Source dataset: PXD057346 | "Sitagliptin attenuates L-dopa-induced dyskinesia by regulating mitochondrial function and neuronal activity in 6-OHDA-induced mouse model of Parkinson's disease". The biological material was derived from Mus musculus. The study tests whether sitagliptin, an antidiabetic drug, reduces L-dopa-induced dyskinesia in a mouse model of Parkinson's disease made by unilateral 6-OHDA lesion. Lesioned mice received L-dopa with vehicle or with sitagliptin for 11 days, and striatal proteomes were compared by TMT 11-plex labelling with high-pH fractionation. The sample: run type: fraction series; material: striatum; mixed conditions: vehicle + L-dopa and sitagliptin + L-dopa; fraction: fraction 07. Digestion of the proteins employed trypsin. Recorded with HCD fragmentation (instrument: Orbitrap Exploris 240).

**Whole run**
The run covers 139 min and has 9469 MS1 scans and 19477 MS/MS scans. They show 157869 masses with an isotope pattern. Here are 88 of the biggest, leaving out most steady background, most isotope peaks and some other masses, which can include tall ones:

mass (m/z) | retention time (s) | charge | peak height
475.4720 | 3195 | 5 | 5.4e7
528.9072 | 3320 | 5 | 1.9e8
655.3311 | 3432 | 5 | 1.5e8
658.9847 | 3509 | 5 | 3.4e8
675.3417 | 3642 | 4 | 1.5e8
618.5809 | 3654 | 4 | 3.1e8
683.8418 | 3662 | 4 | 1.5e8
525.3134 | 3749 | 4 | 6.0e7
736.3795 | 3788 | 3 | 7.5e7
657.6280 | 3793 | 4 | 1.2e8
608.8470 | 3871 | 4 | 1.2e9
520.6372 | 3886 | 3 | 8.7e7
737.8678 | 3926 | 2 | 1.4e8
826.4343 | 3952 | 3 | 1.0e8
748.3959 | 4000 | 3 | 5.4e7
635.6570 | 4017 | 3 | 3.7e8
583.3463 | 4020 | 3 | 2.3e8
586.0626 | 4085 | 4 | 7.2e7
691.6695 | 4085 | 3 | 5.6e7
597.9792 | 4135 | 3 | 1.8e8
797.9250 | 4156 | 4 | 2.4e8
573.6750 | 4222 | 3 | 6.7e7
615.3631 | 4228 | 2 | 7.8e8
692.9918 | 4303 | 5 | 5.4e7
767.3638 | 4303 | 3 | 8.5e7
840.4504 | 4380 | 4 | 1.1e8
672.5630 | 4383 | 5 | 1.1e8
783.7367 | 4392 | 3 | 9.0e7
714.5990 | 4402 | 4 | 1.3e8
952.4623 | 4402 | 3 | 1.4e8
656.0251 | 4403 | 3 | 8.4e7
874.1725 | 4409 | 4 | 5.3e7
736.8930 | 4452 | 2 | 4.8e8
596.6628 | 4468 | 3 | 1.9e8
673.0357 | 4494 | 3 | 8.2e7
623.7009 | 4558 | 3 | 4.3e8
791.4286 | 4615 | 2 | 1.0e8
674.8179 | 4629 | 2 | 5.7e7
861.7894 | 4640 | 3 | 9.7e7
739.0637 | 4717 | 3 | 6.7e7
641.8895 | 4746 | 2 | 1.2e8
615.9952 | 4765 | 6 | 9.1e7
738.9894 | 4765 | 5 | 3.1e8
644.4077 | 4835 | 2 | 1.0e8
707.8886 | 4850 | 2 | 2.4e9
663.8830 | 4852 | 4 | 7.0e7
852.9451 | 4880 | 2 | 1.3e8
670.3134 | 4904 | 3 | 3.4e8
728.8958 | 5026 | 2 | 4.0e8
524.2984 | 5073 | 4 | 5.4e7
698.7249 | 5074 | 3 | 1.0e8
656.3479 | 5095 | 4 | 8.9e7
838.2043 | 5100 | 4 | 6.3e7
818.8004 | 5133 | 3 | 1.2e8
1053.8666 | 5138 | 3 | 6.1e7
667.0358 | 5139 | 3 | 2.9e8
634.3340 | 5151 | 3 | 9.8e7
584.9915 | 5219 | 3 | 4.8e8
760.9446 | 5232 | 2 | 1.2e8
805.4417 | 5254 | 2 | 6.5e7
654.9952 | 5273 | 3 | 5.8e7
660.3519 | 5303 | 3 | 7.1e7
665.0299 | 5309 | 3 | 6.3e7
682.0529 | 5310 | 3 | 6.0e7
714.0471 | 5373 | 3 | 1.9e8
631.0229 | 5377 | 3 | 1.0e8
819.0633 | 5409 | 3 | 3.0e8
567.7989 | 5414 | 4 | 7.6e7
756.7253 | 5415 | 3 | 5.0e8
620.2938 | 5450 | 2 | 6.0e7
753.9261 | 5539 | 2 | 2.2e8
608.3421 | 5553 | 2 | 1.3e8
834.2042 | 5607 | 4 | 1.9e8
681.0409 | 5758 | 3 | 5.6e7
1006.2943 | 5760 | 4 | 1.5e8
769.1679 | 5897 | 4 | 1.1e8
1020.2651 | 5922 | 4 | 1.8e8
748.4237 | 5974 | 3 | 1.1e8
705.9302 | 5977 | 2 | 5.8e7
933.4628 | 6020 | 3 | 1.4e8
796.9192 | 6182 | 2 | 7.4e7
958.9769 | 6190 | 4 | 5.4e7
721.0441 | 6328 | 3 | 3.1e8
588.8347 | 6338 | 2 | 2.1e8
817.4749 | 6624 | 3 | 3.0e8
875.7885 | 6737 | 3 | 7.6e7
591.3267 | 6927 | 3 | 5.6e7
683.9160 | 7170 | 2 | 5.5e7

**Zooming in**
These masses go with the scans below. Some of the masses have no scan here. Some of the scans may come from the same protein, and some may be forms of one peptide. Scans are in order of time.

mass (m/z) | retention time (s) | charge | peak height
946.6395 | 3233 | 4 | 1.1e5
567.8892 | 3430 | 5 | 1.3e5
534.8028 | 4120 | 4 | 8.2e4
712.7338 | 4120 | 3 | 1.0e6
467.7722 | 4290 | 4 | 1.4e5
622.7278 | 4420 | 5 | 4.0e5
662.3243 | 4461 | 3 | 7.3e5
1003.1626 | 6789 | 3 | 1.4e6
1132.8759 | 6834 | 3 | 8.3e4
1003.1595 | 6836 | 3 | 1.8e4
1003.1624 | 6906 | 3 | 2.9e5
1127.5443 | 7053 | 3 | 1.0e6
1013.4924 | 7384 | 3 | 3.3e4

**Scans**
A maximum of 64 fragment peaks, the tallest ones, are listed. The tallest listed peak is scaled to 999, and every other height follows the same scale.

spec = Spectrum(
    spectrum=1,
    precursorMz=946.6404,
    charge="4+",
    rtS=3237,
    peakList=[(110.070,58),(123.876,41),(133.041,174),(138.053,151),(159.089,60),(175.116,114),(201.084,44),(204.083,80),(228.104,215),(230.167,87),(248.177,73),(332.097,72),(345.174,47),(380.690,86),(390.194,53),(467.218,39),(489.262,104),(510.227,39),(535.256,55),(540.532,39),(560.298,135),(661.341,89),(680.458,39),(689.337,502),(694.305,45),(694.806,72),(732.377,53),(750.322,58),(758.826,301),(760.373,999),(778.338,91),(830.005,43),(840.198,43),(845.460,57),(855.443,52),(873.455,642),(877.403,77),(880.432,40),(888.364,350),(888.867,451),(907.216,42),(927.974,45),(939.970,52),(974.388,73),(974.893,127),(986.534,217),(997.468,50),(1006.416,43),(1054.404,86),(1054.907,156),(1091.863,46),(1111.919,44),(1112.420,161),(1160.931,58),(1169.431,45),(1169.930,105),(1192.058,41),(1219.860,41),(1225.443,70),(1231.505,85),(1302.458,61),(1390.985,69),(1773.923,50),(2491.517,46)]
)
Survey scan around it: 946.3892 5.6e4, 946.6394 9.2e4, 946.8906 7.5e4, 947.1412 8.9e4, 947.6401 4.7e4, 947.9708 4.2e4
Match: [TMT6plex]-C[Carbamidomethyl]VAEALLC[Carbamidomethyl]NGQDDC[Carbamidomethyl]GDGSDERGC[Carbamidomethyl]HVNEC[Carbamidomethyl]LSR at M+1
Estimated probability: 85%
Runners-up: [TMT6plex]-C[Carbamidomethyl]VAEALLC[Carbamidomethyl]N[Deamidated]GQDDC[Carbamidomethyl]GDGSDERGC[Carbamidomethyl]HVNEC[Carbamidomethyl]LSR [15%]
Ions assigned for the leading candidate:
* 175.116 = y1
* 535.256 = y4
* 778.338 = y6
* 877.403 = y7
* 1231.505 = y10
* 694.305 = y11++
* 758.826 = y12++
* 888.364 = y15++
* 974.388 = y17++
* 1054.404 = y18++
* 1111.919 = y19++
* 1169.431 = y20++
* 390.194 = b1
* 489.262 = b2
* 560.298 = b3
* 689.337 = b4
* 760.373 = b5
* 873.455 = b6
* 986.534 = b7
* 855.443 = b6-H2O
* 661.341 = a4
* 732.377 = a5
* 845.460 = a6
* 201.084 = internal AE
* 332.097 = internal C[Carbamidomethyl]NG
* 110.070 = immonium H
* 133.041 = immonium C(cam)
* 230.167 = intact tag
* 694.806 = y11++ M+1
* 888.867 = y15++ M+1
* 974.893 = y17++ M+1
* 1054.907 = y18++ M+1
* 1112.420 = y19++ M+1
* 1169.930 = y20++ M+1

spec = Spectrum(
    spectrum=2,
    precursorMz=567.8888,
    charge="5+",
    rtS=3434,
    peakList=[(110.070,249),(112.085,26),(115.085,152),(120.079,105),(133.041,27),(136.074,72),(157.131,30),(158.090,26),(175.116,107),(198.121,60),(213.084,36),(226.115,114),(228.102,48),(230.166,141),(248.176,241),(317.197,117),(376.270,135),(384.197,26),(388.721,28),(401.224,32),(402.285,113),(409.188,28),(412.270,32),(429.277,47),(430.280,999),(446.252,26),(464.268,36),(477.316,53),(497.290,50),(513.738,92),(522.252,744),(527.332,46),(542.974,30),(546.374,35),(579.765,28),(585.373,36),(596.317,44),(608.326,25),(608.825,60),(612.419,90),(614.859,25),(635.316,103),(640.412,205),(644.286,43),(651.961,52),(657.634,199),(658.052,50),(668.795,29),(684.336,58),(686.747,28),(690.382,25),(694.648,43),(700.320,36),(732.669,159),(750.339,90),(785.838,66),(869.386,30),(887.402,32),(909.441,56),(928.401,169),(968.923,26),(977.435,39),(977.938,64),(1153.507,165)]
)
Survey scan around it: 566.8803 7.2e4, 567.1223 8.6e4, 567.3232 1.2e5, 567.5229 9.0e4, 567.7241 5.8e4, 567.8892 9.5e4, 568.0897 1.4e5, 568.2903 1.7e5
Match: [TMT6plex]-SIPIPQPFRPADEDHRN[Deamidated]QFGQR
Estimated probability: 95%
Ions assigned:
* 175.116 = y1
* 635.316 = y5
* 750.339 = y6
* 522.252 = y8++
* 579.765 = y9++
* 644.286 = y10++
* 785.838 = y13++
* 657.634 = y16+++
* 700.320 = y17+++
* 732.669 = y18+++
* 317.197 = b1
* 430.280 = b2
* 527.332 = b3
* 640.412 = b4
* 158.090 = y1-NH3
* 513.738 = y8-NH3++
* 977.435 = y16-NH3++
* 412.270 = b2-H2O
* 402.285 = a2
* 612.419 = a4
* 198.121 = internal PQ-CO
* 226.115 = internal PQ
* 401.224 = internal PFR
* 409.188 = internal DHR
* 684.336 = internal PFRPAD
* 110.070 = immonium H
* 112.085 = immonium R-NH3
* 120.079 = immonium F
* 230.166 = intact tag
* 977.938 = y16-NH3++ M+1

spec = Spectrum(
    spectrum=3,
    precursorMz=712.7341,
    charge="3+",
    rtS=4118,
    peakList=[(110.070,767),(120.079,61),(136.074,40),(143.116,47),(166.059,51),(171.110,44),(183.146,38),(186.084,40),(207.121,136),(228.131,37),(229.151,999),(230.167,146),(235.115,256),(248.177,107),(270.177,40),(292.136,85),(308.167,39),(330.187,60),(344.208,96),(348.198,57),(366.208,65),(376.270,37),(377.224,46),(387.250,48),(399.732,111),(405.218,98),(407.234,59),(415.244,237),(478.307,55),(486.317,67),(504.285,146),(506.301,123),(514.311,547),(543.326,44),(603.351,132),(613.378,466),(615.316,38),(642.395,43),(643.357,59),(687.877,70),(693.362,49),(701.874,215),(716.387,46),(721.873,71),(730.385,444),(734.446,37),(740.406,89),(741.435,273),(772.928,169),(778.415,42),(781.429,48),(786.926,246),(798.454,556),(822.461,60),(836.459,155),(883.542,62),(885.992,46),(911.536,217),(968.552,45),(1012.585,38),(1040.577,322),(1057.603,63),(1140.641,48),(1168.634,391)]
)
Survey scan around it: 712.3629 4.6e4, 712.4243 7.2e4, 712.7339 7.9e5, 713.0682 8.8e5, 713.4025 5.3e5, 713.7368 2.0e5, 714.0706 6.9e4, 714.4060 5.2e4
Match: [TMT6plex]-NAVVQGLEQPHGLVVHPL
Estimated probability: 99%
Ions assigned:
* 229.151 = y2
* 366.208 = y3
* 734.446 = y7
* 968.552 = y9
* 344.208 = b1
* 415.244 = b2
* 514.311 = b3
* 613.378 = b4
* 741.435 = b5
* 798.454 = b6
* 911.536 = b7
* 1040.577 = b8
* 1168.634 = b9
* 701.874 = b11++
* 730.385 = b12++
* 786.926 = b13++
* 836.459 = b14++
* 885.992 = b15++
* 348.198 = y3-H2O
* 781.429 = b6-NH3
* 693.362 = b11-NH3++
* 721.873 = b12-NH3++
* 778.415 = b13-NH3++
* 387.250 = a2
* 486.317 = a3
* 883.542 = a7
* 1012.585 = a8
* 1140.641 = a9
* 143.116 = internal AV-CO
* 171.110 = internal AV
* 186.084 = internal QG
* 207.121 = internal PH-CO
* 228.131 = internal VQ
* 235.115 = internal PH
* 270.177 = internal AVV
* 292.136 = internal PHG
* 308.167 = internal HGL
* 405.218 = internal PHGL
* 407.234 = internal HGLV
* 504.285 = internal PHGLV
* 603.351 = internal PHGLVV
* 110.070 = immonium H
* 230.167 = intact tag

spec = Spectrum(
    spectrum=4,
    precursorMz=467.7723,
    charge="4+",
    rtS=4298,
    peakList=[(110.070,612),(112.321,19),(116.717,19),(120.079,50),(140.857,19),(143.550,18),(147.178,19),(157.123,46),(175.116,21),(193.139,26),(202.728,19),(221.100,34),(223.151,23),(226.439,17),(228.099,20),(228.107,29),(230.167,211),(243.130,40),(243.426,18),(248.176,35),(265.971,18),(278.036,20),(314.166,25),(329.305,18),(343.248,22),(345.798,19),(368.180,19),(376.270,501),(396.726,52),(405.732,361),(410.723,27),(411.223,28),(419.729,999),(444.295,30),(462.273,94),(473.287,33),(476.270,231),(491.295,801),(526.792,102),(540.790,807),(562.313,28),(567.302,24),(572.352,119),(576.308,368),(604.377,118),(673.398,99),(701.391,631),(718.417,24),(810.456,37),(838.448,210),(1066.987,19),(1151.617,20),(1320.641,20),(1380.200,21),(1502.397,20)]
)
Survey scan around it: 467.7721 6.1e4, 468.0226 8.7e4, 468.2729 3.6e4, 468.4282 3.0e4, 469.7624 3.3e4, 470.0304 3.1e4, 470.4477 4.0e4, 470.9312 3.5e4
Match: [TMT6plex]-LTQEHIEALLDK[TMT6plex]
Estimated probability: 99%
Ions assigned:
* 376.270 = y1
* 491.295 = y2
* 604.377 = y3
* 343.248 = b1
* 444.295 = b2
* 572.352 = b3
* 701.391 = b4
* 838.448 = b5
* 419.729 = b5++
* 476.270 = b6++
* 540.790 = b7++
* 1151.617 = b8
* 576.308 = b8++
* 473.287 = y2-H2O
* 410.723 = b5-H2O++
* 567.302 = b8-H2O++
* 673.398 = a4
* 810.456 = a5
* 243.130 = internal IE
* 314.166 = internal IEA
* 110.070 = immonium H
* 230.167 = intact tag

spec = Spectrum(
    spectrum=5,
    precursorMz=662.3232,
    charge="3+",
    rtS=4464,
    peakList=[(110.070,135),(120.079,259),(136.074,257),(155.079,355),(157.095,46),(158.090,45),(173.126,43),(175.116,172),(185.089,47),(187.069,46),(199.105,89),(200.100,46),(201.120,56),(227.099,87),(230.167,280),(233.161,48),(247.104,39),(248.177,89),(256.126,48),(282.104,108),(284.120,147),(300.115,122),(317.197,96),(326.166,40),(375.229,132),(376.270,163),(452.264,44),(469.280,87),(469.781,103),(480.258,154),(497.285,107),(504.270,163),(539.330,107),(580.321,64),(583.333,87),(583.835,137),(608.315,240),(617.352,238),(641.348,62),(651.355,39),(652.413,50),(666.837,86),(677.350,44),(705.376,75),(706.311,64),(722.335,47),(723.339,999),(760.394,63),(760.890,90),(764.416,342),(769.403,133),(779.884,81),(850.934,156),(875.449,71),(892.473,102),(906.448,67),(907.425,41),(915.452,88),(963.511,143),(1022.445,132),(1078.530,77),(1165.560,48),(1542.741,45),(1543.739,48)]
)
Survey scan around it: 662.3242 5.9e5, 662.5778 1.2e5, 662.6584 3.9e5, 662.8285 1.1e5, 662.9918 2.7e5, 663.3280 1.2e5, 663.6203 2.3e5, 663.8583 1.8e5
Match: [TMT6plex]-SYQDPSN[Deamidated]AQFLESIR
Estimated probability: 99%
Ions assigned:
* 175.116 = y1
* 375.229 = y3
* 504.270 = y4
* 617.352 = y5
* 764.416 = y6
* 892.473 = y7
* 963.511 = y8
* 1078.530 = y9
* 1165.560 = y10
* 317.197 = b1
* 480.258 = b2
* 608.315 = b3
* 723.339 = b4
* 907.425 = b6
* 1022.445 = b7
* 158.090 = y1-NH3
* 875.449 = y7-NH3
* 706.311 = b4-NH3
* 452.264 = a2
* 580.321 = a3
* 157.095 = internal PS-CO
* 173.126 = internal SI-CO
* 185.089 = internal PS
* 187.069 = internal N[Deamidated]A
* 200.100 = internal AQ
* 201.120 = internal SI
* 282.104 = internal DPS-H2O
* 300.115 = internal DPS
* 120.079 = immonium F
* 136.074 = immonium Y
* 230.167 = intact tag

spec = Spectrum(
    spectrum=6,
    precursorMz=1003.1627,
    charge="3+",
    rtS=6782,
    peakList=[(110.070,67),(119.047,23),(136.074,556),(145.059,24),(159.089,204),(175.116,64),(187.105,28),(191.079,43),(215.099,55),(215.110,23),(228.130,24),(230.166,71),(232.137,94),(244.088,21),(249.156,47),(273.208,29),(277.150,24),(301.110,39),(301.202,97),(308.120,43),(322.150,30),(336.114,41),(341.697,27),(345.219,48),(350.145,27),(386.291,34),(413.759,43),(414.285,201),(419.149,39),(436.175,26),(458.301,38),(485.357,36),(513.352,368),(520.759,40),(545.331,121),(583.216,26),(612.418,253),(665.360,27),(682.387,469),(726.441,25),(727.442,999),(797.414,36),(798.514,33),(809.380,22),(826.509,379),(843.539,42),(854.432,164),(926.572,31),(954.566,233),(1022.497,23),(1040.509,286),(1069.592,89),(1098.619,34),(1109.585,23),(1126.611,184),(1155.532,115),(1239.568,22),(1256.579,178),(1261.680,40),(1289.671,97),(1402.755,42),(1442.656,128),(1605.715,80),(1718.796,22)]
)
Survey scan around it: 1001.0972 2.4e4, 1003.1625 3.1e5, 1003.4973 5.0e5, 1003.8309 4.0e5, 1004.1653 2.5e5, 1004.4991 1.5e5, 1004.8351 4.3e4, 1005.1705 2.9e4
Match: [TMT6plex]-ALVVDVQN[Deamidated]GYLYWTDWGDHSLIGR
Estimated probability: 99%
Ions assigned:
* 175.116 = y1
* 232.137 = y2
* 345.219 = y3
* 458.301 = y4
* 545.331 = y5
* 682.387 = y6
* 341.697 = y6++
* 797.414 = y7
* 854.432 = y8
* 1040.509 = y9
* 520.759 = y9++
* 1155.532 = y10
* 1256.579 = y11
* 1442.656 = y12
* 1605.715 = y13
* 1718.796 = y14
* 301.202 = b1
* 414.285 = b2
* 513.352 = b3
* 612.418 = b4
* 727.442 = b5
* 826.509 = b6
* 954.566 = b7
* 1069.592 = b8
* 1126.611 = b9
* 1289.671 = b10
* 1402.755 = b11
* 215.110 = y2-NH3
* 665.360 = y6-NH3
* 1022.497 = y9-H2O
* 1109.585 = b9-NH3
* 273.208 = a1
* 386.291 = a2
* 485.357 = a3
* 798.514 = a6
* 926.572 = a7
* 1098.619 = a9
* 1261.680 = a10
* 187.105 = internal VD-CO
* 215.099 = internal VD
* 228.130 = internal VQ
* 244.088 = internal QN[Deamidated]
* 249.156 = internal YL-CO
* 277.150 = internal YL
* 301.110 = internal QN[Deamidated]G
* 322.150 = internal YW-CO
* 336.114 = internal N[Deamidated]GY
* 350.145 = internal YW
* 110.070 = immonium H
* 136.074 = immonium Y
* 159.089 = immonium W
* 230.166 = intact tag

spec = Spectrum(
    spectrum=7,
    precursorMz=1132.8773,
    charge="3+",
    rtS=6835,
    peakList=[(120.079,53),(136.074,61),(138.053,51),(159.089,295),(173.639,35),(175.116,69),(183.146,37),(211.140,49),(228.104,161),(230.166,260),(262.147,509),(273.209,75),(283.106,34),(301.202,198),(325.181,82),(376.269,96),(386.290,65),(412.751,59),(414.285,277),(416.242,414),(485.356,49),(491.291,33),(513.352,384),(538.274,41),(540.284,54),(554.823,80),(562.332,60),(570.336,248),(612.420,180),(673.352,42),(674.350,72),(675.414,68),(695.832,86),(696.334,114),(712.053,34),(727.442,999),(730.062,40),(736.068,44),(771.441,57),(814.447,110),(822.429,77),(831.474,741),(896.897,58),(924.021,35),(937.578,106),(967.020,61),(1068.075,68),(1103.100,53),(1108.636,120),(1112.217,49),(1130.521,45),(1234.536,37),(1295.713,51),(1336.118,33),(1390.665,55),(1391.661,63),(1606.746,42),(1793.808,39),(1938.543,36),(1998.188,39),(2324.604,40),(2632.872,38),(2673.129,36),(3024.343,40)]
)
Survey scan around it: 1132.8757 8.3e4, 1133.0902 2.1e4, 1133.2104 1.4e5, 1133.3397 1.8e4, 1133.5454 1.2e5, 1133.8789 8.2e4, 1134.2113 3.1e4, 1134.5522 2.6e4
Match: [TMT6plex]-AIVVDPLNGWM[Oxidation]YWTDWEEDPK[TMT6plex]DSR
Estimated probability: 99%
Ions assigned:
* 175.116 = y1
* 262.147 = y2
* 831.474 = y5
* 416.242 = y5++
* 538.274 = y7++
* 1390.665 = y9
* 695.832 = y9++
* 301.202 = b1
* 414.285 = b2
* 513.352 = b3
* 612.420 = b4
* 727.442 = b5
* 937.578 = b7
* 1108.636 = b9
* 814.447 = y5-NH3
* 273.209 = a1
* 386.290 = a2
* 485.356 = a3
* 183.146 = internal PL-CO
* 211.140 = internal PL
* 325.181 = internal PLN
* 570.336 = internal DPK[TMT6plex]
* 136.074 = immonium Y
* 159.089 = immonium W
* 230.166 = intact tag
* 696.334 = y9++ M+1
* 1391.661 = y9 M+1

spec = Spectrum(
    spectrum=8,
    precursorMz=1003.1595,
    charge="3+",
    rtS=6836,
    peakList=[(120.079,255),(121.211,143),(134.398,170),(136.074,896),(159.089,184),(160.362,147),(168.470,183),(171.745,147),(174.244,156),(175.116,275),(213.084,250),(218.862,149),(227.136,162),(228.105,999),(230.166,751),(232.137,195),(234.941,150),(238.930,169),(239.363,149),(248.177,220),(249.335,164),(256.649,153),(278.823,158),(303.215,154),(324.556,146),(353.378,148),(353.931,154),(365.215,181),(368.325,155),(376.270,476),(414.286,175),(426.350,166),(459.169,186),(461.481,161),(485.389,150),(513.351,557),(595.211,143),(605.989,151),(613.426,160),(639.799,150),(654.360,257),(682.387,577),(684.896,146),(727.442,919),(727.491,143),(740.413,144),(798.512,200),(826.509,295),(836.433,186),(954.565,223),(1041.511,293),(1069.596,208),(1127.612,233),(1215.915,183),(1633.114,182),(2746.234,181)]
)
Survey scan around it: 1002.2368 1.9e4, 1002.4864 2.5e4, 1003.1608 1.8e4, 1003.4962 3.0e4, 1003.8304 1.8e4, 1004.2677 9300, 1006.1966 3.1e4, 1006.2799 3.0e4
The same precursor as scan 6. The peaks in common include that scan's b3, b5, b6, b7, b8, y1, y2 and y6.
Match: [TMT6plex]-ALVVDVQN[Deamidated]GYLYWTDWGDHSLIGR
Estimated probability: 85%
Ions assigned:
* 175.116 = y1
* 232.137 = y2
* 682.387 = y6
* 414.286 = b2
* 513.351 = b3
* 727.442 = b5
* 826.509 = b6
* 954.565 = b7
* 1069.596 = b8
* 798.512 = a6
* 136.074 = immonium Y
* 159.089 = immonium W
* 230.166 = intact tag

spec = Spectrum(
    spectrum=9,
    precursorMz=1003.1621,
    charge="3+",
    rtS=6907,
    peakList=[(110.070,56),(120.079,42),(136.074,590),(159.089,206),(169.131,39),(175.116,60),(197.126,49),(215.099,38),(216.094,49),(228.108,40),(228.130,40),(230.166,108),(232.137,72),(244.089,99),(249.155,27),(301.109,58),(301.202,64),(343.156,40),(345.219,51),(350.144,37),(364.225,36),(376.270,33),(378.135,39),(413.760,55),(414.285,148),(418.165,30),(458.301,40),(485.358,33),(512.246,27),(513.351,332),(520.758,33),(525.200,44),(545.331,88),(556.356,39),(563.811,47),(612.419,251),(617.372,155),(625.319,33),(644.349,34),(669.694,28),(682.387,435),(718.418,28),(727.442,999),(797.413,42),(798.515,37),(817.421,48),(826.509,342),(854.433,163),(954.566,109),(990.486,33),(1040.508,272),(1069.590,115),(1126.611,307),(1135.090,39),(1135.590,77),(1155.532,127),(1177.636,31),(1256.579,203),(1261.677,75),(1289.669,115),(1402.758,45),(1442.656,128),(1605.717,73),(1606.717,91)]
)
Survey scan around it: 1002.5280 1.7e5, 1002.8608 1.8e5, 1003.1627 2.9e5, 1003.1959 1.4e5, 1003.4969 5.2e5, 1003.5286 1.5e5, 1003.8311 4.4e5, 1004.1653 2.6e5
The same precursor as scan 6, but 2 min later. Shared peaks include that scan's y7, y8, y9, y9++, y10, y11, y12 and y13.
Match: [TMT6plex]-ALVVDVQN[Deamidated]GYLYWTDWGDHSLIGR
Estimated probability: 99%
Ions assigned:
* 175.116 = y1
* 232.137 = y2
* 345.219 = y3
* 458.301 = y4
* 545.331 = y5
* 682.387 = y6
* 797.413 = y7
* 854.433 = y8
* 1040.508 = y9
* 520.758 = y9++
* 1155.532 = y10
* 1256.579 = y11
* 1442.656 = y12
* 1605.717 = y13
* 301.202 = b1
* 414.285 = b2
* 513.351 = b3
* 612.419 = b4
* 727.442 = b5
* 826.509 = b6
* 954.566 = b7
* 1069.590 = b8
* 1126.611 = b9
* 1289.669 = b10
* 1402.758 = b11
* 512.246 = y9-NH3++
* 485.358 = a3
* 798.515 = a6
* 1261.677 = a10
* 215.099 = internal VD
* 216.094 = internal QN[Deamidated]-CO
* 228.130 = internal VQ
* 244.089 = internal QN[Deamidated]
* 301.109 = internal QN[Deamidated]G
* 343.156 = internal DVQ
* 350.144 = internal YW
* 110.070 = immonium H
* 136.074 = immonium Y
* 159.089 = immonium W
* 230.166 = intact tag
* 1606.717 = y13 M+1

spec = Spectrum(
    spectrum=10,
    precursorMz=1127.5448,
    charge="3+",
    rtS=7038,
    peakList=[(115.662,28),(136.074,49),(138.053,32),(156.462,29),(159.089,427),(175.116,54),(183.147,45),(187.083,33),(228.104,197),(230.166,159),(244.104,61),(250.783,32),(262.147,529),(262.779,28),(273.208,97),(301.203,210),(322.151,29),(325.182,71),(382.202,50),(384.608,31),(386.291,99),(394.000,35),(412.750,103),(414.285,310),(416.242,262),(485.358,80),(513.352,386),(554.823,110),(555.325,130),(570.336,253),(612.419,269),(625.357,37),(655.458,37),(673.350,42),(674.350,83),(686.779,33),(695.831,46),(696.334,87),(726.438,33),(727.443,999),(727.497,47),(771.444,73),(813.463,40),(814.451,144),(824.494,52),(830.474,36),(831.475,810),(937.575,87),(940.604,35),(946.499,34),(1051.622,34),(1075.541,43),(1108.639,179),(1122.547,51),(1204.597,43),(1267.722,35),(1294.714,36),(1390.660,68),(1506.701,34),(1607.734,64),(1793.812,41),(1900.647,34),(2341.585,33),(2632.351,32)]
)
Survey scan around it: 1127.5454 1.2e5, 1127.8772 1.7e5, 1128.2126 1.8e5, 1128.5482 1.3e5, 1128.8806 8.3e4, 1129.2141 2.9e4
Relative to scan 7, the neutral mass is about 16.00 Da lighter. Shared peaks include that scan's b7, b9, y1, y2, y5, y5++, y9 and y9++.
Match: [TMT6plex]-AIVVDPLNGWMYWTDWEEDPK[TMT6plex]DSR
Estimated probability: 99%
Ions assigned:
* 175.116 = y1
* 262.147 = y2
* 831.475 = y5
* 416.242 = y5++
* 946.499 = y6
* 1075.541 = y7
* 1390.660 = y9
* 695.831 = y9++
* 301.203 = b1
* 414.285 = b2
* 513.352 = b3
* 612.419 = b4
* 727.443 = b5
* 824.494 = b6
* 937.575 = b7
* 1051.622 = b8
* 1108.639 = b9
* 1294.714 = b10
* 813.463 = y5-H2O
* 814.451 = y5-NH3
* 273.208 = a1
* 386.291 = a2
* 485.358 = a3
* 244.104 = internal GW
* 325.182 = internal PLN
* 382.202 = internal PLNG
* 570.336 = internal DPK[TMT6plex]
* 136.074 = immonium Y
* 159.089 = immonium W
* 230.166 = intact tag

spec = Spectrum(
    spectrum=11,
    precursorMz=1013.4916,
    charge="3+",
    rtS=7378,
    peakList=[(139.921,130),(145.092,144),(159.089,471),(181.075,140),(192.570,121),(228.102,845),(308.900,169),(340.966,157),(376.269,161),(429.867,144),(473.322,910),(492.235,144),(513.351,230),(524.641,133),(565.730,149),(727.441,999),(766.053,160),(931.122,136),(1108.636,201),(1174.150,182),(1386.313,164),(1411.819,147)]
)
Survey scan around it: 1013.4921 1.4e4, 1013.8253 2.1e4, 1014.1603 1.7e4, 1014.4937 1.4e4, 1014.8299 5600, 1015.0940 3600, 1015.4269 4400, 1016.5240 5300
Relative to scan 7, the neutral mass is about 358.16 Da lighter. Shared peaks include scan 7's b3, b5 and b9. Moved by the same mass: that scan's y5 to 473.322 (y2 here).
Match: [TMT6plex]-AIVVDPLNGWM[Oxidation]YWTDWEEDPK[TMT6plex]
Estimated probability: 90%
Ions assigned:
* 376.269 = y1
* 473.322 = y2
* 513.351 = b3
* 727.441 = b5
* 1108.636 = b9
* 159.089 = immonium W

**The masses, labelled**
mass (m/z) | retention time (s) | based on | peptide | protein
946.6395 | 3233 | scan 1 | [TMT6plex]-C[Carbamidomethyl]VAEALLC[Carbamidomethyl]NGQDDC[Carbamidomethyl]GDGSDERGC[Carbamidomethyl]HVNEC[Carbamidomethyl]LSR at M+1 | Lrp1
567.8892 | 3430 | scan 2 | [TMT6plex]-SIPIPQPFRPADEDHRN[Deamidated]QFGQR | Braf
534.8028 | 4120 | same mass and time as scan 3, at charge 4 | [TMT6plex]-NAVVQGLEQPHGLVVHPL | Lrp1
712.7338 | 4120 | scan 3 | [TMT6plex]-NAVVQGLEQPHGLVVHPL | Lrp1
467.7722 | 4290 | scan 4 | [TMT6plex]-LTQEHIEALLDK[TMT6plex] | Braf
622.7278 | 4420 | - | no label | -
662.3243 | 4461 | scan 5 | [TMT6plex]-SYQDPSN[Deamidated]AQFLESIR | Nsfl1c
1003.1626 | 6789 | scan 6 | [TMT6plex]-ALVVDVQN[Deamidated]GYLYWTDWGDHSLIGR | Lrp1
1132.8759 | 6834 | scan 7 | [TMT6plex]-AIVVDPLNGWM[Oxidation]YWTDWEEDPK[TMT6plex]DSR | Lrp1
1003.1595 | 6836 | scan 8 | [TMT6plex]-ALVVDVQN[Deamidated]GYLYWTDWGDHSLIGR | Lrp1
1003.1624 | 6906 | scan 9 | [TMT6plex]-ALVVDVQN[Deamidated]GYLYWTDWGDHSLIGR | Lrp1
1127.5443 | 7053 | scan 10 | [TMT6plex]-AIVVDPLNGWMYWTDWEEDPK[TMT6plex]DSR | Lrp1
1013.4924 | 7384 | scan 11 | [TMT6plex]-AIVVDPLNGWM[Oxidation]YWTDWEEDPK[TMT6plex] | Lrp1

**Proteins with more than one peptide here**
- Scans 1, 3, 6, 7, 8, 9, 10 and 11: 5 peptides of Prolow-density lipoprotein receptor-related protein 1 (Lrp1, Q91ZX7). These scans cover residues 653-676, 1696-1713, 2918-2948 and 3150-3173 of its 4545 residues.
- Scans 2 and 4: 2 peptides of Serine/threonine-protein kinase B-raf (Braf, P28028). These scans cover residues 73-84 and 322-343 of its 751 residues.